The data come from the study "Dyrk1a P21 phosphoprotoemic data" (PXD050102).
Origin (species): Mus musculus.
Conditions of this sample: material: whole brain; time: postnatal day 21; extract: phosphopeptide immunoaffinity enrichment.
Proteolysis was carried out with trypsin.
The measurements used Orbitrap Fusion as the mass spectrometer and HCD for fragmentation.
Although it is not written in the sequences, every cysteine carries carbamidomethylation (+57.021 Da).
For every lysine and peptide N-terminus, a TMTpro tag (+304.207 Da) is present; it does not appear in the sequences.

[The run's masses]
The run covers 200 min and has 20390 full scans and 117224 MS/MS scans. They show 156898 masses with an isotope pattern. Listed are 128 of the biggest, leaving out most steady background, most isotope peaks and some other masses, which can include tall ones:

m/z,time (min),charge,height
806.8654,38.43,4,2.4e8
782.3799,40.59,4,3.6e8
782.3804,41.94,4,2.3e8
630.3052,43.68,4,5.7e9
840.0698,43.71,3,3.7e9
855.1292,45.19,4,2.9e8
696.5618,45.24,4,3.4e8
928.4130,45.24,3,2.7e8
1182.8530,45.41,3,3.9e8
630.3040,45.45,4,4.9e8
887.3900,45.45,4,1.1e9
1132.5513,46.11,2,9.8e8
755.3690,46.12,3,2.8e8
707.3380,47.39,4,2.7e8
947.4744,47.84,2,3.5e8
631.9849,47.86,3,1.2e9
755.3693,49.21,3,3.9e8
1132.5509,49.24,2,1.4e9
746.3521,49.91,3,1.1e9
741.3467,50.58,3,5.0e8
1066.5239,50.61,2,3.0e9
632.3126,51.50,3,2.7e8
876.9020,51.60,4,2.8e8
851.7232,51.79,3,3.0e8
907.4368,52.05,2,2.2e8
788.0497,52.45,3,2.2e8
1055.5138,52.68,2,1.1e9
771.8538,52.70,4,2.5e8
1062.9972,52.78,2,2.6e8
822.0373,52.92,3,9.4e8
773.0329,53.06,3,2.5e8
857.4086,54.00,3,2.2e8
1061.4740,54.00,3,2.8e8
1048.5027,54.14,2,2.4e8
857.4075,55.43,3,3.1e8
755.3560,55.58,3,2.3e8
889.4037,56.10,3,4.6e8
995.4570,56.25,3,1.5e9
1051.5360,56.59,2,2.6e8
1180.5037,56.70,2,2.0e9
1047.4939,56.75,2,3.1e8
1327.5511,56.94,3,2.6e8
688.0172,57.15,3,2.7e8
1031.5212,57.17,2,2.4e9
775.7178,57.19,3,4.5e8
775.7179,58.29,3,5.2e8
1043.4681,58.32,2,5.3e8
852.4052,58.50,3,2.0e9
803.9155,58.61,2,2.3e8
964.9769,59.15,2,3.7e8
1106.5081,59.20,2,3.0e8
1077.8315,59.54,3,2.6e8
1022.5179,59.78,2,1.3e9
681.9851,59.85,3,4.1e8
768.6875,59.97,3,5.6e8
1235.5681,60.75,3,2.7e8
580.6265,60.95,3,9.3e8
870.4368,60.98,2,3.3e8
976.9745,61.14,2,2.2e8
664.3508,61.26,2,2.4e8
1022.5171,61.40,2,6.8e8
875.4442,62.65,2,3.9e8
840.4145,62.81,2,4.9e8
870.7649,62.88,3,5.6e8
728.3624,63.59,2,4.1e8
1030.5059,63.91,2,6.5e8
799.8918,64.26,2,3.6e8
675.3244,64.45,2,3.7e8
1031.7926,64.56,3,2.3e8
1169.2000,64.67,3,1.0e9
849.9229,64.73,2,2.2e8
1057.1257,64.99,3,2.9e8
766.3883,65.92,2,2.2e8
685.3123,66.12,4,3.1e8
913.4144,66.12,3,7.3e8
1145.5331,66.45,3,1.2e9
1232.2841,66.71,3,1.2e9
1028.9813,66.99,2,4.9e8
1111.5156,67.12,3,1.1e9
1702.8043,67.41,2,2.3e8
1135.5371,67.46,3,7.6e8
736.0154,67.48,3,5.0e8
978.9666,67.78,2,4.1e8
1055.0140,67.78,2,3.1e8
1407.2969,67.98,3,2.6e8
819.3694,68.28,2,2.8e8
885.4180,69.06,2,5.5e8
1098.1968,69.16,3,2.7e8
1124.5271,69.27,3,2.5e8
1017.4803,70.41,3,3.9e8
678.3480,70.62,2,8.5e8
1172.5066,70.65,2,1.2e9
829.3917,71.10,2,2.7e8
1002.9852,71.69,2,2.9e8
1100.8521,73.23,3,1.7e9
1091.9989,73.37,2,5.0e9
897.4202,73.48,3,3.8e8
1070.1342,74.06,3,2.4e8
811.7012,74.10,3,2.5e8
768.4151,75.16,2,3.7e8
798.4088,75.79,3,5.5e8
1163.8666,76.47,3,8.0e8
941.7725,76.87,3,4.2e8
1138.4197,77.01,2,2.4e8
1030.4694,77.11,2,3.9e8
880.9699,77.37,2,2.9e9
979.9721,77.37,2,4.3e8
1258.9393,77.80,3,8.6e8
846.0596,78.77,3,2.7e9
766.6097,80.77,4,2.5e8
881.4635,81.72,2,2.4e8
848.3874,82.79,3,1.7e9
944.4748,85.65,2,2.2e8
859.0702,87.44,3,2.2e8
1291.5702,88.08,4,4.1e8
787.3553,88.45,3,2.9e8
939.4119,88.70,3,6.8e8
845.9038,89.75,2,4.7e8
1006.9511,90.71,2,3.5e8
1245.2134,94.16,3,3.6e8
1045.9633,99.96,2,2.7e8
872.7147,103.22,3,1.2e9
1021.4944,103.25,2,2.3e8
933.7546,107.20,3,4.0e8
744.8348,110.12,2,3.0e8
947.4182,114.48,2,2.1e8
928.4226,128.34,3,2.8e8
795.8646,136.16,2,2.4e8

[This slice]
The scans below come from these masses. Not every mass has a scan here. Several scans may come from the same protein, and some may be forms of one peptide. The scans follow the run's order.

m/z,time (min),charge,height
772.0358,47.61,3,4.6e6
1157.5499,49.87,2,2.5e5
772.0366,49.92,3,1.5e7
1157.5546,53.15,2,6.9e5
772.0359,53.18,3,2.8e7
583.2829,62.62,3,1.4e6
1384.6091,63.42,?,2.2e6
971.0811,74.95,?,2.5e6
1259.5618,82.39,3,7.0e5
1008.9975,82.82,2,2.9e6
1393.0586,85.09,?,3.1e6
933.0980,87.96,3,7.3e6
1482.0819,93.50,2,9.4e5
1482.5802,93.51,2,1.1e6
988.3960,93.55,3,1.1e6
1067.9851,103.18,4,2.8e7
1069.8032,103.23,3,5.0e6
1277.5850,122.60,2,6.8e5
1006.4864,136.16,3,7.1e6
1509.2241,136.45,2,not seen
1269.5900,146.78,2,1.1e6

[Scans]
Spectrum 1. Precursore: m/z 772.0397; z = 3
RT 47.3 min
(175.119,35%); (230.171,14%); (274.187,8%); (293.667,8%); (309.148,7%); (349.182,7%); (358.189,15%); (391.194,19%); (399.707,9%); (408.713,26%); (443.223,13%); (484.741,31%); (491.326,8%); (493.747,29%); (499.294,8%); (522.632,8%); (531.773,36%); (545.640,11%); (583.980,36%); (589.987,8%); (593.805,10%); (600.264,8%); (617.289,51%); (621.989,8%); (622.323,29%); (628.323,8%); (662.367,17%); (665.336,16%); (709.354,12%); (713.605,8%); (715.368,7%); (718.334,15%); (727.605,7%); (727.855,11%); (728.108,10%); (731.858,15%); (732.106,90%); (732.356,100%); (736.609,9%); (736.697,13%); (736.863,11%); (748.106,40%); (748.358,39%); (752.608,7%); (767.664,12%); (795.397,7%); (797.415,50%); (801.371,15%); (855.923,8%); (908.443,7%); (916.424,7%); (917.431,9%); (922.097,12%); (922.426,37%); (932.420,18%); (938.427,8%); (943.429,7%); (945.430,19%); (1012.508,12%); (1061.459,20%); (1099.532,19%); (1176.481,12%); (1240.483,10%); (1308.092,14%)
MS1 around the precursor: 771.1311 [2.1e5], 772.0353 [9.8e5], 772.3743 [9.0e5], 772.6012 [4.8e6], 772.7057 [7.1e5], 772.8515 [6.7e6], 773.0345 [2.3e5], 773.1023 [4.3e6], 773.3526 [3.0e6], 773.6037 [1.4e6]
Identified fragments:
175.119,y1
274.187,y2
293.667,b3^2+
349.182,b4-H2O^2+
358.189,b4^2+
399.707,b5-H2O^2+
408.713,b5^2+
443.223,b6-H2O^2+
493.747,b7-H2O^2+
499.294,b2
593.805,b9-H2O^2+
715.368,b4
797.415,y7-H3PO4
1012.508,y9-H3PO4
1099.532,y10-H3PO4
Suggested sequence: GHSETSTLSSQPS[Phospho]IDEVR (prob. 0.50); or GHSET[Phospho]STLSSQPSIDEVR (prob. 0.25); or GHSETS[Phospho]TLSSQPSIDEVR (prob. 0.20)
Positional isomers that this scan does not fully resolve.
Protein: RIKEN cDNA D430041D05 gene (D430041D05Rik, A0A2R8VKG2)

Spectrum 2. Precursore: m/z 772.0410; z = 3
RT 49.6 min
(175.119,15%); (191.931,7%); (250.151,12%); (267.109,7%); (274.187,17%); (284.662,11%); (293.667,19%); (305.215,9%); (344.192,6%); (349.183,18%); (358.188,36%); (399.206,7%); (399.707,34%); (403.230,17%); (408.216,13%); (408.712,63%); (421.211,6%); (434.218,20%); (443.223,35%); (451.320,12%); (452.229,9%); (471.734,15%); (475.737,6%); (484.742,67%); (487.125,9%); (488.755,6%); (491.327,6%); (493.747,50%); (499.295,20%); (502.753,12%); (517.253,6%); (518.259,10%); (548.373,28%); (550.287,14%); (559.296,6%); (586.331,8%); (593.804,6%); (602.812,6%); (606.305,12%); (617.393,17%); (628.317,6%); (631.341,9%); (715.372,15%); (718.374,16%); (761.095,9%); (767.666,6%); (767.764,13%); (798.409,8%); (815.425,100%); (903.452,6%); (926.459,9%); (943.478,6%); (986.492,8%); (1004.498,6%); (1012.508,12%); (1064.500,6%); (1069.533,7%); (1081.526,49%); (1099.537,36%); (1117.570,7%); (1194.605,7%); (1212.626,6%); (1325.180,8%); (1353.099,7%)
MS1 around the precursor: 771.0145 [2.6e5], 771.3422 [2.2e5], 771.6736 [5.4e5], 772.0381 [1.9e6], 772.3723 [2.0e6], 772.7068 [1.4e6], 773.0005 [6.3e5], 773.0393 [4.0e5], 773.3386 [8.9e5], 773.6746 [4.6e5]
Identified fragments:
175.119,y1
250.151,b2^2+
274.187,y2
284.662,b3-H2O^2+
293.667,b3^2+
305.215,cleaved tag
349.183,b4-H2O^2+
358.188,b4^2+
399.707,b5-H2O^2+
403.230,y3
408.216,y7^2+
408.712,b5^2+
443.223,b6-H2O^2+
452.229,b6^2+
493.747,b7-H2O^2+
499.295,b2
502.753,b7^2+
518.259,y4
550.287,b8-H2O^2+
559.296,b8^2+
586.331,b3
593.804,b9-H2O^2+
602.812,b9^2+
631.341,y5
715.372,b4
718.374,y6
798.409,b5-H2O
815.425,y7
903.452,b6
926.459,y8-NH3
943.478,y8
986.492,b7-H2O
1004.498,b7
1012.508,y9-H3PO4
1099.537,y10-H3PO4
1117.570,b8
1212.626,y11-H3PO4
Suggested sequence: GHSETSTLSS[Phospho]QPSIDEVR (prob. 0.90); or GHSETSTLS[Phospho]SQPSIDEVR (prob. 0.10)
Positional isomers that this scan does not fully resolve.
Protein: RIKEN cDNA D430041D05 gene (D430041D05Rik, A0A2R8VKG2)

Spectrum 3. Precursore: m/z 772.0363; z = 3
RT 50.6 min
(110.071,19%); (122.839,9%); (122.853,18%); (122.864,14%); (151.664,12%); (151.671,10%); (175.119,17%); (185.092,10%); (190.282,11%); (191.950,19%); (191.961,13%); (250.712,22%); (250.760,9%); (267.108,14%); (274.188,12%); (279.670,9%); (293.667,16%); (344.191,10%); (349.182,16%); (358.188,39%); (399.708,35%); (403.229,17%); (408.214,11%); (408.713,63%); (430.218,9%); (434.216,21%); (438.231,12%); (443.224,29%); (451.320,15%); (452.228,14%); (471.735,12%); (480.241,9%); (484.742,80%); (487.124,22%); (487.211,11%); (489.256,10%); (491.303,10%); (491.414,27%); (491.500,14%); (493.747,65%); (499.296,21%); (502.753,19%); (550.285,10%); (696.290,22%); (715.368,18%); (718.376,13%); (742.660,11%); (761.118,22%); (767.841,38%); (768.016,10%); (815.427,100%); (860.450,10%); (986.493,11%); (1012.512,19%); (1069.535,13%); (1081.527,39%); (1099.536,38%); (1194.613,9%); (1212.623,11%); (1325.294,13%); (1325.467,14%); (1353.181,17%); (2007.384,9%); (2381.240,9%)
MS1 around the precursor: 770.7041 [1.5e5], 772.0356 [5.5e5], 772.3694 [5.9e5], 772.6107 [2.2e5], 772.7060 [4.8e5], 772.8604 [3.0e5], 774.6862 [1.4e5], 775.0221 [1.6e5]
Same precursor as scan 2. The peaks in common include scan 2's b6^2+, b7^2+, y1, y2, y3, y6, y7 and y7^2+.
Identified fragments:
110.071,immonium H
175.119,y1
185.092,internal PS
274.188,y2
293.667,b3^2+
349.182,b4-H2O^2+
358.188,b4^2+
399.708,b5-H2O^2+
403.229,y3
408.214,y7^2+
408.713,b5^2+
443.224,b6-H2O^2+
452.228,b6^2+
493.747,b7-H2O^2+
499.296,b2
502.753,b7^2+
550.285,b8-H2O^2+
715.368,b4
718.376,y6
815.427,y7
986.493,b7-H2O
1012.512,y9-H3PO4
1099.536,y10-H3PO4
1212.623,y11-H3PO4
Suggested sequence: GHSETSTLSS[Phospho]QPSIDEVR (prob. 0.90); or GHSETSTLS[Phospho]SQPSIDEVR (prob. 0.05)
Positional isomers that this scan does not fully resolve.
Protein: RIKEN cDNA D430041D05 gene (D430041D05Rik, A0A2R8VKG2)

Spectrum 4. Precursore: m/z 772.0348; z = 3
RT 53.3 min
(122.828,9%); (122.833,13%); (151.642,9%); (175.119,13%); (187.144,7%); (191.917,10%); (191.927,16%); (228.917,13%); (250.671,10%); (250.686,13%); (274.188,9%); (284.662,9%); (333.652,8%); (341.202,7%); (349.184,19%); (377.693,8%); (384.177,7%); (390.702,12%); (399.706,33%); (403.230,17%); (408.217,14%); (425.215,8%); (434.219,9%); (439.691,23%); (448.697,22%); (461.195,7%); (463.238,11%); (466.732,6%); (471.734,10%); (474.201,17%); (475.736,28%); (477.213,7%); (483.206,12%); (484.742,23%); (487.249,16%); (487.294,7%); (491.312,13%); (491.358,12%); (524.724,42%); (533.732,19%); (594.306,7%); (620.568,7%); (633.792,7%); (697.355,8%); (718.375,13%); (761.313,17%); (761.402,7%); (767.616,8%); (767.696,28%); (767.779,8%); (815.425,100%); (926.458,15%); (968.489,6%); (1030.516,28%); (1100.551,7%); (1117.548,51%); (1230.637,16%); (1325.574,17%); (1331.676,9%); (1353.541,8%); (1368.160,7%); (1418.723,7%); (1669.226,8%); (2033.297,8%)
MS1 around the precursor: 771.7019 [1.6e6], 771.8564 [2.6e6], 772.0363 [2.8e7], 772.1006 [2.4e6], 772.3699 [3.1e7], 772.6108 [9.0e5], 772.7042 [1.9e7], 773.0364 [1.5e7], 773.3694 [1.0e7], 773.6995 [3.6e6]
Same precursor as scan 3, but 3 min later. A modification may sit on another residue here, which would move the fragments between the two sites. Recurring here: scan 3's y1, y2, y3, y6, y7 and y7^2+.
Identified fragments:
175.119,y1
274.188,y2
284.662,b3-H3PO4^2+
333.652,b3^2+
349.184,b4-H3PO4^2+
399.706,b5-H3PO4^2+
403.230,y3
408.217,y7^2+
439.691,b5-H2O^2+
448.697,b5^2+
463.238,y8-H2O^2+
483.206,b6-H2O^2+
533.732,b7-H2O^2+
633.792,b9-H2O^2+
697.355,b4-H3PO4
718.375,y6
815.425,y7
926.458,y8-NH3
1030.516,y9
1117.548,y10
1230.637,y11
1331.676,y12
1418.723,y13
Suggested sequence: GHS[Phospho]ETSTLSSQPSIDEVR (prob. 0.99)
Protein: RIKEN cDNA D430041D05 gene (D430041D05Rik, A0A2R8VKG2)

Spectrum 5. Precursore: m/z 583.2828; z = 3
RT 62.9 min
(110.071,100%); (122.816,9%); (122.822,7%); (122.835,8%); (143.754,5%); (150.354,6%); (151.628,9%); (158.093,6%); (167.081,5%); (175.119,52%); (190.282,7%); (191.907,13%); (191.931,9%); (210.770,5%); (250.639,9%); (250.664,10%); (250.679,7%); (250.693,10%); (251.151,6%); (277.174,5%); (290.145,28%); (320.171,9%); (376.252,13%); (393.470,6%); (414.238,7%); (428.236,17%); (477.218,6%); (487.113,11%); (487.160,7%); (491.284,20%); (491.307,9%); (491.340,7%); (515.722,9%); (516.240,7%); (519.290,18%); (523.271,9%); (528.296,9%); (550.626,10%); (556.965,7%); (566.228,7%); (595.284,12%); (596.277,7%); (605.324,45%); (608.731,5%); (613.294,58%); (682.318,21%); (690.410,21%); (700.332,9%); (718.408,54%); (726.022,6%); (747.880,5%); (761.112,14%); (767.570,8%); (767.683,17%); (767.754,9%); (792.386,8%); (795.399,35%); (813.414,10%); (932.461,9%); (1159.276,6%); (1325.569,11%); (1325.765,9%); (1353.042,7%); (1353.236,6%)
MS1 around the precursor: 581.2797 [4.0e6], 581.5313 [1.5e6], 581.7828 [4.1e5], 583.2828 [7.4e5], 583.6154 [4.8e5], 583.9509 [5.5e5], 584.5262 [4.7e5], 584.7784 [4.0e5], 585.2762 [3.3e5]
Identified fragments:
110.071,immonium H
158.093,y1-NH3
175.119,y1
251.151,internal LH
290.145,y2
376.252,b1
428.236,b5^2+
491.284,b2
515.722,y8^2+
516.240,y4
519.290,b7-H3PO4^2+
523.271,y9-H3PO4^2+
550.626,precursor-H3PO4^3+
595.284,y5-H2O
605.324,b3
613.294,y5
682.318,y6-H3PO4
690.410,a4
718.408,b4
795.399,y7-H3PO4
932.461,y8-H3PO4
Suggested sequence: ADNLHLS[Phospho]PPEDR (prob. 0.99)
Protein: Frmpd3 (Frmpd3, A0A3G0YW97)

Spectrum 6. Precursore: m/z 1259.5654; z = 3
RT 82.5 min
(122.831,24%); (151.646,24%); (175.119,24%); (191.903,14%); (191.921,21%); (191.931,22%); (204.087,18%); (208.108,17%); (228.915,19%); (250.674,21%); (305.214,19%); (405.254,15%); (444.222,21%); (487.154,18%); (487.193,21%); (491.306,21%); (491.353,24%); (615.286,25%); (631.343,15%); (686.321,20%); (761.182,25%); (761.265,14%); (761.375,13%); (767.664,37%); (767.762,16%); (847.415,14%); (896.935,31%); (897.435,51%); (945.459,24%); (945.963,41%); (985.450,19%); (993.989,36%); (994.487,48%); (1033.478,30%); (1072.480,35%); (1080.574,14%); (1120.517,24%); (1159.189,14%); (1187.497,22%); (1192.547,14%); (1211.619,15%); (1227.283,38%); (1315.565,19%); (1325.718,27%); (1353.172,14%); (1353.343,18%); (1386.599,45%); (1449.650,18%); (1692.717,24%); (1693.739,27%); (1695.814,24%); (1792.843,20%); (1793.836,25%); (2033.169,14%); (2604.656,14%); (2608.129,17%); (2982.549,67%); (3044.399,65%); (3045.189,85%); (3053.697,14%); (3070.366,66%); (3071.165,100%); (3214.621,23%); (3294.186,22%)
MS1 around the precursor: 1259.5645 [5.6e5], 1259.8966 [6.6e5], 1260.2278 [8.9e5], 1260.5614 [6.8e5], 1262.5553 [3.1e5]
Identified fragments:
175.119,y1
305.214,cleaved tag
444.222,y4
615.286,y7
631.343,b2
686.321,y8
847.415,b4
896.935,y21^2+
897.435,y21^2+ M+1
945.459,y22^2+
945.963,y22^2+ M+1
985.450,y13
993.989,y23^2+
994.487,y23^2+ M+1
1033.478,b6
1072.480,y14
1120.517,b7
1187.497,y15
1315.565,y16
1386.599,y17
1449.650,b12
1692.717,b15-H3PO4
1695.814,y20
1792.843,y21
1793.836,y21 M+1
Suggested sequence: YYSEGESAGGGSSS[Phospho]SPPPPLVAQN[Deamidated]SGGGGAAGGGPGDR (prob. 0.90)
Protein: DDHD domain containing 1 (Ddhd1, F8WIJ5)

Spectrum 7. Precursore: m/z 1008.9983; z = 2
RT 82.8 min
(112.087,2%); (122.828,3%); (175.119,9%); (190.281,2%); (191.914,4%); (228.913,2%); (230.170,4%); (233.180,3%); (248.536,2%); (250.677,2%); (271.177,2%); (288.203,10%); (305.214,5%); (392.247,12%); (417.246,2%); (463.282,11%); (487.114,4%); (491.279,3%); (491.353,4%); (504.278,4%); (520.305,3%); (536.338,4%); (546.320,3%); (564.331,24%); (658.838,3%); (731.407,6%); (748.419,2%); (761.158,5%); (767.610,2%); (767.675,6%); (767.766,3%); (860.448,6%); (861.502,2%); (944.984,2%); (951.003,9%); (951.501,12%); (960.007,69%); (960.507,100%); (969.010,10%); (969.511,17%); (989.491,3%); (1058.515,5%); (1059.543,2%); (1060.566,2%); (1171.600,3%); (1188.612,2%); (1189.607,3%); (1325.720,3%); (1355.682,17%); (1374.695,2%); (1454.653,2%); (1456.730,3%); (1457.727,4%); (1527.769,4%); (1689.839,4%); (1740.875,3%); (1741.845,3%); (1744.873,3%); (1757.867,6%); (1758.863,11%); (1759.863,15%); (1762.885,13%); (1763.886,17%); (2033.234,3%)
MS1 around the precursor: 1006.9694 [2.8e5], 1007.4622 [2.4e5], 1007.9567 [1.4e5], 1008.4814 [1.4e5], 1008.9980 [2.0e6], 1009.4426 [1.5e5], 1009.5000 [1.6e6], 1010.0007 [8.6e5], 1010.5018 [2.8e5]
Identified fragments:
112.087,immonium R-NH3
175.119,y1
271.177,y2-NH3
288.203,y2
305.214,cleaved tag
392.247,b1
417.246,y3
463.282,b2
504.278,y4
536.338,a3
546.320,b3-H2O
564.331,b3
731.407,y6
748.419,b5
860.448,y7
861.502,b6
960.007,precursor-H3PO4^2+
960.507,precursor-H3PO4^2+ M+1
989.491,y8
1058.515,y9-H3PO4
1171.600,y10-H3PO4
1188.612,b9-H3PO4
1189.607,b9-H3PO4 M+1
1355.682,y12-H3PO4
1456.730,y13-H3PO4
1457.727,y13-H3PO4 M+1
1527.769,y14-H3PO4
Suggested sequence: SATPSLS[Phospho]EEQVSELR (prob. 0.99)
Protein: Frmpd3 (Frmpd3, A0A3G0YW97)

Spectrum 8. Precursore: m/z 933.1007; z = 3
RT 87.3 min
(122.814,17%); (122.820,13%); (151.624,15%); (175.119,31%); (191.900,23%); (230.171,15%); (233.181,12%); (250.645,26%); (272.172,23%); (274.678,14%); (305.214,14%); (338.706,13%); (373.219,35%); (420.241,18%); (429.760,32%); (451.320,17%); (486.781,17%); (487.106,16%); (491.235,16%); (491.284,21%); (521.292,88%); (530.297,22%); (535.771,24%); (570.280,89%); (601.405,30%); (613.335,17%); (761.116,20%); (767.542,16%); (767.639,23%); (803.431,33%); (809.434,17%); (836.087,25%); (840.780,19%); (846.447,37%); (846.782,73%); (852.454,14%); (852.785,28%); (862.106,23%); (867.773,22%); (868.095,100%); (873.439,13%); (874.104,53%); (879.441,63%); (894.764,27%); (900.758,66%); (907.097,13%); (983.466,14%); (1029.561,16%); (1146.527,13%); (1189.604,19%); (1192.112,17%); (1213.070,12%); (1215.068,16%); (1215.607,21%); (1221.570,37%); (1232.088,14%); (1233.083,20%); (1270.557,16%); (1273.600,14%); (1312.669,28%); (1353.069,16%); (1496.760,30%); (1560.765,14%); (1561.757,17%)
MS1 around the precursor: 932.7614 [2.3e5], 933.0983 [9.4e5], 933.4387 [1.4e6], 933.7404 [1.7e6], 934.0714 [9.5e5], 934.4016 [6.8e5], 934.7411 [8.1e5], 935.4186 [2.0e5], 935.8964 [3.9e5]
Identified fragments:
175.119,y1
274.678,b2^2+
305.214,cleaved tag
338.706,b3^2+
373.219,b4-H3PO4^2+
429.760,b5-H3PO4^2+
486.781,b6-H3PO4^2+
535.771,b6^2+
570.280,b7-H3PO4^2+
601.405,y5
846.447,y7-NH3
1029.561,y9-CH4SO
1312.669,y12-CH4SO
1496.760,y14-CH4SO
1560.765,y14
1561.757,y14 M+1
Suggested sequence: SRQS[Phospho]LNS[Phospho]PSPGETEM[Oxidation]DLLVTR (prob. 0.85)
Protein: RIKEN cDNA D430041D05 gene (D430041D05Rik, A0A2R8VKG2)

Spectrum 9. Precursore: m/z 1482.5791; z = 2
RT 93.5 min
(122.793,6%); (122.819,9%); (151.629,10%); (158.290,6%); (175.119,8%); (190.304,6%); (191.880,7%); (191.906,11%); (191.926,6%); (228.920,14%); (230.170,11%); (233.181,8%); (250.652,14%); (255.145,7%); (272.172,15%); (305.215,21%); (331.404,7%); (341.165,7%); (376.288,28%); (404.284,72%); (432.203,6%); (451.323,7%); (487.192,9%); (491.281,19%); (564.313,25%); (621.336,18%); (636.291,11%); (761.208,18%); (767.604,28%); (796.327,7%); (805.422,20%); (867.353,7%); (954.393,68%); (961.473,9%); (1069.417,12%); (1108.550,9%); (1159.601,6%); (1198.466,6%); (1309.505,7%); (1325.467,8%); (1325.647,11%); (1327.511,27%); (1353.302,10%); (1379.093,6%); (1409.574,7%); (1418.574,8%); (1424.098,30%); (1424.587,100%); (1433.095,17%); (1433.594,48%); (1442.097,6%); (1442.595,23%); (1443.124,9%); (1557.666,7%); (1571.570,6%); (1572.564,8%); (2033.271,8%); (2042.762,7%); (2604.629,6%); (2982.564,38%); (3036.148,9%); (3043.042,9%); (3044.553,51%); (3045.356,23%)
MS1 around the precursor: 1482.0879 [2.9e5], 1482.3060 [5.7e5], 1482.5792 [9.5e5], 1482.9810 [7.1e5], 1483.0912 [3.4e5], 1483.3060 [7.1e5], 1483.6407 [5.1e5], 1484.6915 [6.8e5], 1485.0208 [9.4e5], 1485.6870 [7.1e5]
Identified fragments:
175.119,y1
255.145,y2-NH3
272.172,y2
305.215,cleaved tag
376.288,a1
404.284,b1
432.203,y3
564.313,b2
621.336,b3
636.291,y5
796.327,y6
805.422,b5
867.353,y7
954.393,y8
961.473,b7-H3PO4
1069.417,y9
1108.550,b8-H3PO4
1198.466,y10
1309.505,y11-H2O
1327.511,y11
1433.095,precursor-H3PO4^2+
1433.594,precursor-H3PO4^2+ M+1
1571.570,y13
1572.564,y13 M+1
Suggested sequence: VCGPSS[Phospho]SFGEEDEEDSACGFCPR isolated at M+1 (prob. 0.60); or VCGPSSS[Phospho]FGEEDEEDSACGFCPR isolated at M+1 (prob. 0.35)
Positional isomers that this scan does not fully resolve.
Protein: DDHD domain containing 1 (Ddhd1, F8WIJ5)

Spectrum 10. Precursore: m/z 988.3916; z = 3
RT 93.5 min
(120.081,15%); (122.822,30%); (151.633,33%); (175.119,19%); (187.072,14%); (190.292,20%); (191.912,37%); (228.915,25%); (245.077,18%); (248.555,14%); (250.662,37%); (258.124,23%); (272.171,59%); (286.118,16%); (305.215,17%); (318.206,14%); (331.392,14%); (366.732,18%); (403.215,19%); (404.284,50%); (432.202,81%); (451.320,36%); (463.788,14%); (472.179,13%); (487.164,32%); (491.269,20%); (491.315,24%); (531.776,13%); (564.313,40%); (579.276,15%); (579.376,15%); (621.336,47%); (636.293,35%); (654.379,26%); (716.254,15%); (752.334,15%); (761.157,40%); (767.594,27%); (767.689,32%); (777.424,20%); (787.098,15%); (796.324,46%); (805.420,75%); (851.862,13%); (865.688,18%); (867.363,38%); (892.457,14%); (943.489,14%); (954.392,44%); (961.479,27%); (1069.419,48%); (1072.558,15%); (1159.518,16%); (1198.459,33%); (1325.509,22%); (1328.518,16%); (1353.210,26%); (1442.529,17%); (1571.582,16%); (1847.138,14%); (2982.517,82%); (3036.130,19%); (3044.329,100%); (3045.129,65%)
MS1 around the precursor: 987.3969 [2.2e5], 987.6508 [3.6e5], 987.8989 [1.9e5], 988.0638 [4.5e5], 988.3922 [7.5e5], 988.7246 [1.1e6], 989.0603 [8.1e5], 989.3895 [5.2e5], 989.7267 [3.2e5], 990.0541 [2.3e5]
Identified fragments:
120.081,immonium F
175.119,y1
272.171,y2
305.215,cleaved tag
404.284,b1
432.202,y3
564.313,b2
579.276,y4
621.336,b3
636.293,y5
777.424,a5
796.324,y6
805.420,b5
867.363,y7
892.457,b6
954.392,y8
961.479,b7-H3PO4
1069.419,y9
1198.459,y10
1442.529,y12
1571.582,y13
Suggested sequence: VCGPSSS[Phospho]FGEEDEEDSACGFCPR (prob. 0.90); or VCGPSS[Phospho]SFGEEDEEDSACGFCPR (prob. 0.10)
Positional isomers that this scan does not fully resolve.
Protein: DDHD domain containing 1 (Ddhd1, F8WIJ5)

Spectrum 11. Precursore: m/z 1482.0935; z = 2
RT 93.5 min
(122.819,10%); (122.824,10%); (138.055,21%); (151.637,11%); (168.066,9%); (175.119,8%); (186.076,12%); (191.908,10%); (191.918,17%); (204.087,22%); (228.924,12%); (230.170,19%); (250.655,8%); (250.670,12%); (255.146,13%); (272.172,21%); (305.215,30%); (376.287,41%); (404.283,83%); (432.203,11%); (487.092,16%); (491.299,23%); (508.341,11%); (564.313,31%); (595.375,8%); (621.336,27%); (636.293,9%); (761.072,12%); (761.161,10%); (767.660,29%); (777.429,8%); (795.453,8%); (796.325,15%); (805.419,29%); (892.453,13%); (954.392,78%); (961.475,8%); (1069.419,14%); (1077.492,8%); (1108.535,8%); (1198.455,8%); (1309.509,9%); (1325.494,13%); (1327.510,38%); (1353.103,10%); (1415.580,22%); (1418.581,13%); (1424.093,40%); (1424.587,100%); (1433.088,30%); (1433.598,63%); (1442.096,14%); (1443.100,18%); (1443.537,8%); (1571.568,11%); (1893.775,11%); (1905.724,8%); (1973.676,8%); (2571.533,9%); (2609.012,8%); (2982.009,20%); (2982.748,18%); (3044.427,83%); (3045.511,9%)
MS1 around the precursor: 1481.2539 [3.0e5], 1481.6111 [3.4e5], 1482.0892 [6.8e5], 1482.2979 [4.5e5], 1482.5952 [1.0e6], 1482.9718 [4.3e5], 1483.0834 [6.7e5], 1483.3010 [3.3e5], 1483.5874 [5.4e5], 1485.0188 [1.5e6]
The same neutral mass as scan 10, in a different charge state and at about the same time. Shared peaks include scan 10's y2, y3, y5, y6, y8, y9, y10 and y13.
Identified fragments:
175.119,y1
255.146,y2-NH3
272.172,y2
305.215,cleaved tag
376.287,a1
404.283,b1
432.203,y3
564.313,b2
621.336,b3
636.293,y5
777.429,a5
796.325,y6
805.419,b5
892.453,b6
954.392,y8
961.475,b7-H3PO4
1069.419,y9
1108.535,b8-H3PO4
1198.455,y10
1327.510,y11
1433.088,precursor-H3PO4^2+
1433.598,precursor-H3PO4^2+ M+1
1571.568,y13
Suggested sequence: VCGPSSS[Phospho]FGEEDEEDSACGFCPR (prob. 0.85)
Protein: DDHD domain containing 1 (Ddhd1, F8WIJ5)

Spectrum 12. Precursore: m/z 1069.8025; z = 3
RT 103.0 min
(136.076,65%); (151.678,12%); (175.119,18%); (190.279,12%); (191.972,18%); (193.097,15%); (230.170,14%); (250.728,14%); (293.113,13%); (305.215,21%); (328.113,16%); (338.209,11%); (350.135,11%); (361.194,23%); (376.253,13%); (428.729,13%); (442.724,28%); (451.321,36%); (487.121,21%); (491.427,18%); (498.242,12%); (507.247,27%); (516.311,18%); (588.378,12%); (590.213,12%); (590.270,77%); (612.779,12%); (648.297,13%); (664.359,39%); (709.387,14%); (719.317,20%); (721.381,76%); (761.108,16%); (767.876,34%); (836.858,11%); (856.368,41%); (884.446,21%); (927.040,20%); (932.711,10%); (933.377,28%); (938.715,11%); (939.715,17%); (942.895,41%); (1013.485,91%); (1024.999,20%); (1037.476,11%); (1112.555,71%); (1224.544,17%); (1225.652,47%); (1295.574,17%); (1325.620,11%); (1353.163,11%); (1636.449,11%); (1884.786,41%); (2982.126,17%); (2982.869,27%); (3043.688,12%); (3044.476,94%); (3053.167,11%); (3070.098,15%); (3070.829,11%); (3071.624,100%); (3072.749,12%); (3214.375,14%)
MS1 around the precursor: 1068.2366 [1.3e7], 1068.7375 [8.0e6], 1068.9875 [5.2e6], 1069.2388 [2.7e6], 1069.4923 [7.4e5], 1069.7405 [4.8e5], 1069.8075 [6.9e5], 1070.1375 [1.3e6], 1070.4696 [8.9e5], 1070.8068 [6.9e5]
Identified fragments:
136.076,immonium Y
175.119,y1
293.113,internal YE
305.215,cleaved tag
328.113,internal PDD
350.135,internal GYE
590.213,internal PDDFD
590.270,y5
612.779,y11-H3PO4^2+
648.297,y12-H3PO4^2+
664.359,b4
719.317,y6
721.381,b5
836.858,y15-H3PO4^2+
856.368,y7
884.446,b6
942.895,y17-H3PO4^2+
1013.485,b7
1112.555,b8
1224.544,y11-H3PO4
1225.652,b9
1295.574,y12-H3PO4
1884.786,y17-H3PO4
Suggested sequence: SSGQGYEVIPDDFDAAS[Phospho]LDHEPCASR (prob. 0.99)
Protein: Frmpd3 (Frmpd3, A0A3G0YW97)

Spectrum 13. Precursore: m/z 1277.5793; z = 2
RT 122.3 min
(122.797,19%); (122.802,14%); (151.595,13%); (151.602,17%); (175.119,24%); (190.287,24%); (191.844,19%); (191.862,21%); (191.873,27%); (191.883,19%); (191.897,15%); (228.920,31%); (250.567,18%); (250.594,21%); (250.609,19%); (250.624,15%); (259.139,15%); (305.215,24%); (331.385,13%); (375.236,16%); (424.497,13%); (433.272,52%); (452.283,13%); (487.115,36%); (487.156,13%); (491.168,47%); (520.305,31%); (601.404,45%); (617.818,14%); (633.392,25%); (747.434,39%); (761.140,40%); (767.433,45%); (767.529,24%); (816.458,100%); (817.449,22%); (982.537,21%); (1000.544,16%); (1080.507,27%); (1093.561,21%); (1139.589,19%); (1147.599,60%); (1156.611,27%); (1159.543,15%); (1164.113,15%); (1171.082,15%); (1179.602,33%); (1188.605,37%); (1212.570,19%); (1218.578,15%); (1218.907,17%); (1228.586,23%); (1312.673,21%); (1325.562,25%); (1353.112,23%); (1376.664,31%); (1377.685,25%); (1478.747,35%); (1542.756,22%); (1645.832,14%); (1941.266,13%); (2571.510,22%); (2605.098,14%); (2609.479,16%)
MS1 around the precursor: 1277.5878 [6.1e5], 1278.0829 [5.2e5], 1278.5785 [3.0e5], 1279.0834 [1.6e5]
Identified fragments:
175.119,y1
259.139,y2-NH3
305.215,cleaved tag
375.236,y3
433.272,b1
520.305,b2
601.404,y5
633.392,b3
747.434,b4
816.458,b5-H3PO4
1080.507,b7-H3PO4
1093.561,y9
1228.586,precursor-H3PO4^2+
1312.673,y12-CH4SO
1376.664,y12
1542.756,y14-H3PO4
Suggested sequence: QSLNS[Phospho]PS[Phospho]PGETEM[Oxidation]DLLVTR (prob. 0.99)
Protein: RIKEN cDNA D430041D05 gene (D430041D05Rik, A0A2R8VKG2)

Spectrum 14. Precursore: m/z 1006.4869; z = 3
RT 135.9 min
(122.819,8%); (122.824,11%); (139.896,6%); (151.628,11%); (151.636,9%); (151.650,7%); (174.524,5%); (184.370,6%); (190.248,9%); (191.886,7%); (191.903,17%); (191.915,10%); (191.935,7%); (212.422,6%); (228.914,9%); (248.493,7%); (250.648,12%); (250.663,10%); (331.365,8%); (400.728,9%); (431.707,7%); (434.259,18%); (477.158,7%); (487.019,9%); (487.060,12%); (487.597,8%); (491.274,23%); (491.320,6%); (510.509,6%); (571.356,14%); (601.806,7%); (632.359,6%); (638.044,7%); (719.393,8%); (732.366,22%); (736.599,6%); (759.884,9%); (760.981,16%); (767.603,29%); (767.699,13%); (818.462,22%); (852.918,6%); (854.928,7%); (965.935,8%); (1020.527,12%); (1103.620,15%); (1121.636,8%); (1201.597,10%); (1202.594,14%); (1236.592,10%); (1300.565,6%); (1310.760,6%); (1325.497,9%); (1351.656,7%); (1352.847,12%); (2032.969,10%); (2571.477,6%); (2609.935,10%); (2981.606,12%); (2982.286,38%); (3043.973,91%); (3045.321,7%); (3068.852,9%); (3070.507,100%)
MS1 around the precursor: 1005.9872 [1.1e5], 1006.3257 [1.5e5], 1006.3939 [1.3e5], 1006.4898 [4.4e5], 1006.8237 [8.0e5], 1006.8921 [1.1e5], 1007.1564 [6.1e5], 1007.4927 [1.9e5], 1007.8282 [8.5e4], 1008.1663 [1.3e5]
Identified fragments:
434.259,b1
571.356,y5
632.359,b3
719.393,b4
818.462,b5
1020.527,b7
1201.597,y11-H3PO4
1202.594,y11-H3PO4 M+1
1236.592,b9
Suggested sequence: EPTSVSDSENIAAIPS[Phospho]PVTS[Phospho]PVLSR (prob. 0.55); or EPTSVSDSENIAAIPSPVT[Phospho]S[Phospho]PVLSR (prob. 0.15); or EPTSVSDSENIAAIPS[Phospho]PVT[Phospho]SPVLSR (prob. 0.05)
Positional isomers that this scan does not fully resolve.
Protein: DDHD domain containing 1 (Ddhd1, F8WIJ5), if the peptide is right

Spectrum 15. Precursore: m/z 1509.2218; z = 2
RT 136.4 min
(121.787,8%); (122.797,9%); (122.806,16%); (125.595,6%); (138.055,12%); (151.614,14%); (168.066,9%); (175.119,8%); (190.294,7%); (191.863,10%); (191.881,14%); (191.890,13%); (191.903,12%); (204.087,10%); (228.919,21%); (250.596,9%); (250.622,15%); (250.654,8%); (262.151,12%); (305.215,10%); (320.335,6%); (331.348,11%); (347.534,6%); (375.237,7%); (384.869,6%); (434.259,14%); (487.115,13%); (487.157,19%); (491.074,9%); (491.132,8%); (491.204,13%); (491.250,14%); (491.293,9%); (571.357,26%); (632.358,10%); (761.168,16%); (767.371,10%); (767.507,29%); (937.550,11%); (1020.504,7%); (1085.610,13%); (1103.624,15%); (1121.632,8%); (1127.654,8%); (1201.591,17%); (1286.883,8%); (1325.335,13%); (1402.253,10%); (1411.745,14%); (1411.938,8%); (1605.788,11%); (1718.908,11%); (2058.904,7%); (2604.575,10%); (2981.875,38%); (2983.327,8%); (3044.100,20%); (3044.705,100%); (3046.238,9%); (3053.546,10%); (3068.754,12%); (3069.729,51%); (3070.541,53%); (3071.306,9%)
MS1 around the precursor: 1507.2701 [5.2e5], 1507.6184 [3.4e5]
Identified fragments:
175.119,y1
262.151,y2
305.215,cleaved tag
375.237,y3
434.259,b1
571.357,y5
632.358,b3
937.550,y9-H3PO4
1020.504,b7
1201.591,y11-H3PO4
1605.788,b13
1718.908,b14
Suggested sequence: EPTSVSDSENIAAIPS[Phospho]PVTS[Phospho]PVLSR (prob. 0.75); or EPTSVSDSENIAAIPS[Phospho]PVT[Phospho]SPVLSR (prob. 0.05)
Positional isomers that this scan does not fully resolve.
Protein: DDHD domain containing 1 (Ddhd1, F8WIJ5), if the peptide is right

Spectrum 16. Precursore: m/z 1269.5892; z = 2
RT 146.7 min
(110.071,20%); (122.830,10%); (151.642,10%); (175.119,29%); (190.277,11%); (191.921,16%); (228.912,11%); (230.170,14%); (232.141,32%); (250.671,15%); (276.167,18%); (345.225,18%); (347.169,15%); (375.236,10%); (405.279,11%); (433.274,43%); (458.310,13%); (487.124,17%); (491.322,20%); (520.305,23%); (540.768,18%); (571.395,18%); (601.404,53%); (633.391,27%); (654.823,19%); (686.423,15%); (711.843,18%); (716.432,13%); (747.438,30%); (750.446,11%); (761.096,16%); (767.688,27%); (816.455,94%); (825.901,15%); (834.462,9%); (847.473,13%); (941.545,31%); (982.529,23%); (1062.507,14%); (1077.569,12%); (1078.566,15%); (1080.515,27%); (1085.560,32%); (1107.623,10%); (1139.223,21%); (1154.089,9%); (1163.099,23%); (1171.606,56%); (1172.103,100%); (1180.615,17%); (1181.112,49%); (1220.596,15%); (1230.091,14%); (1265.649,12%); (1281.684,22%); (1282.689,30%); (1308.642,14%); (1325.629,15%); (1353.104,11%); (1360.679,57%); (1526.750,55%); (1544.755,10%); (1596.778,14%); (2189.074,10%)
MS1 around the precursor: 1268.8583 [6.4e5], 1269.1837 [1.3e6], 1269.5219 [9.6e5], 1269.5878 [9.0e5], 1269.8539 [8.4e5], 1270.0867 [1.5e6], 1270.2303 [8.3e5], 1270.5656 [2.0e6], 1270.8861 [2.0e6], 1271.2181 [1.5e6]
Relative to scan 13, the neutral mass is about 15.98 Da lighter. Shared peaks include scan 13's b1, b2, b3, b4, y1, y3 and y5. Shifted by that mass: scan 13's y9 to 1077.569, y12 to 1360.679.
Identified fragments:
175.119,y1
276.167,y2
375.236,y3
405.279,a1
433.274,b1
520.305,b2
601.404,y5
633.391,b3
716.432,y6
747.438,b4
816.455,b5-H3PO4
847.473,y7
1077.569,y9
1078.566,y9 M+1
1080.515,b7-H3PO4
1220.596,precursor-H3PO4^2+
1360.679,y12
1526.750,y14-H3PO4
Suggested sequence: QSLNS[Phospho]PS[Phospho]PGETEMDLLVTR (prob. 0.99)
Protein: RIKEN cDNA D430041D05 gene (D430041D05Rik, A0A2R8VKG2)

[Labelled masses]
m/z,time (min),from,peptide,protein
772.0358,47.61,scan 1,GHSETSTLSSQPS[Phospho]IDEVR (site uncertain),RIKEN cDNA D430041D05 gene (A0A2R8VKG2)
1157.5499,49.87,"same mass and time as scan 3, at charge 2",GHSETSTLSS[Phospho]QPSIDEVR (site uncertain),RIKEN cDNA D430041D05 gene (A0A2R8VKG2)
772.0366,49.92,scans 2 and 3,GHSETSTLSS[Phospho]QPSIDEVR (site uncertain),RIKEN cDNA D430041D05 gene (A0A2R8VKG2)
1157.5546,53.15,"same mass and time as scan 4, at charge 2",GHS[Phospho]ETSTLSSQPSIDEVR,RIKEN cDNA D430041D05 gene (A0A2R8VKG2)
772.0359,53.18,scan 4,GHS[Phospho]ETSTLSSQPSIDEVR,RIKEN cDNA D430041D05 gene (A0A2R8VKG2)
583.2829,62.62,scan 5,ADNLHLS[Phospho]PPEDR,Frmpd3
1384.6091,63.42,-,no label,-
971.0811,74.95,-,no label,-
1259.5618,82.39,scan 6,YYSEGESAGGGSSS[Phospho]SPPPPLVAQN[Deamidated]SGGGGAAGGGPGDR,Ddhd1
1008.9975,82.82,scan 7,SATPSLS[Phospho]EEQVSELR,Frmpd3
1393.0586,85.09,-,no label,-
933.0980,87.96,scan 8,SRQS[Phospho]LNS[Phospho]PSPGETEM[Oxidation]DLLVTR,RIKEN cDNA D430041D05 gene (A0A2R8VKG2)
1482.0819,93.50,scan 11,VCGPSSS[Phospho]FGEEDEEDSACGFCPR,Ddhd1
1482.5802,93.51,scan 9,VCGPSS[Phospho]SFGEEDEEDSACGFCPR isolated at M+1 (site uncertain),Ddhd1
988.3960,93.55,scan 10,VCGPSSS[Phospho]FGEEDEEDSACGFCPR (site uncertain),Ddhd1
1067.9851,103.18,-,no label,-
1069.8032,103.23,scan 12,SSGQGYEVIPDDFDAAS[Phospho]LDHEPCASR,Frmpd3
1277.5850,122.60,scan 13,QSLNS[Phospho]PS[Phospho]PGETEM[Oxidation]DLLVTR,RIKEN cDNA D430041D05 gene (A0A2R8VKG2)
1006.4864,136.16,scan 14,EPTSVSDSENIAAIPS[Phospho]PVTS[Phospho]PVLSR (uncertain),"Ddhd1, if the peptide is right"
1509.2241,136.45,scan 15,EPTSVSDSENIAAIPS[Phospho]PVTS[Phospho]PVLSR (uncertain),"Ddhd1, if the peptide is right"
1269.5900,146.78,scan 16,QSLNS[Phospho]PS[Phospho]PGETEMDLLVTR,RIKEN cDNA D430041D05 gene (A0A2R8VKG2)

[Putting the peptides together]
- Scans 1, 2, 3, 4, 8, 13 and 16: 3 peptides of RIKEN cDNA D430041D05 gene (D430041D05Rik, A0A2R8VKG2). These scans cover residues 1723-1743 and 1784-1801 of its 2099 residues.
- Scans 5, 7 and 12: 3 peptides of Frmpd3 (Frmpd3, A0A3G0YW97). These scans cover residues 571-596, 919-933 and 1052-1063 of its 1777 residues.
- Scans 6, 9, 10 and 11: 2 peptides of DDHD domain containing 1 (Ddhd1, F8WIJ5). These scans cover residues 93-130 and 202-224 of its 918 residues. Scans 14 and 15 may belong here too.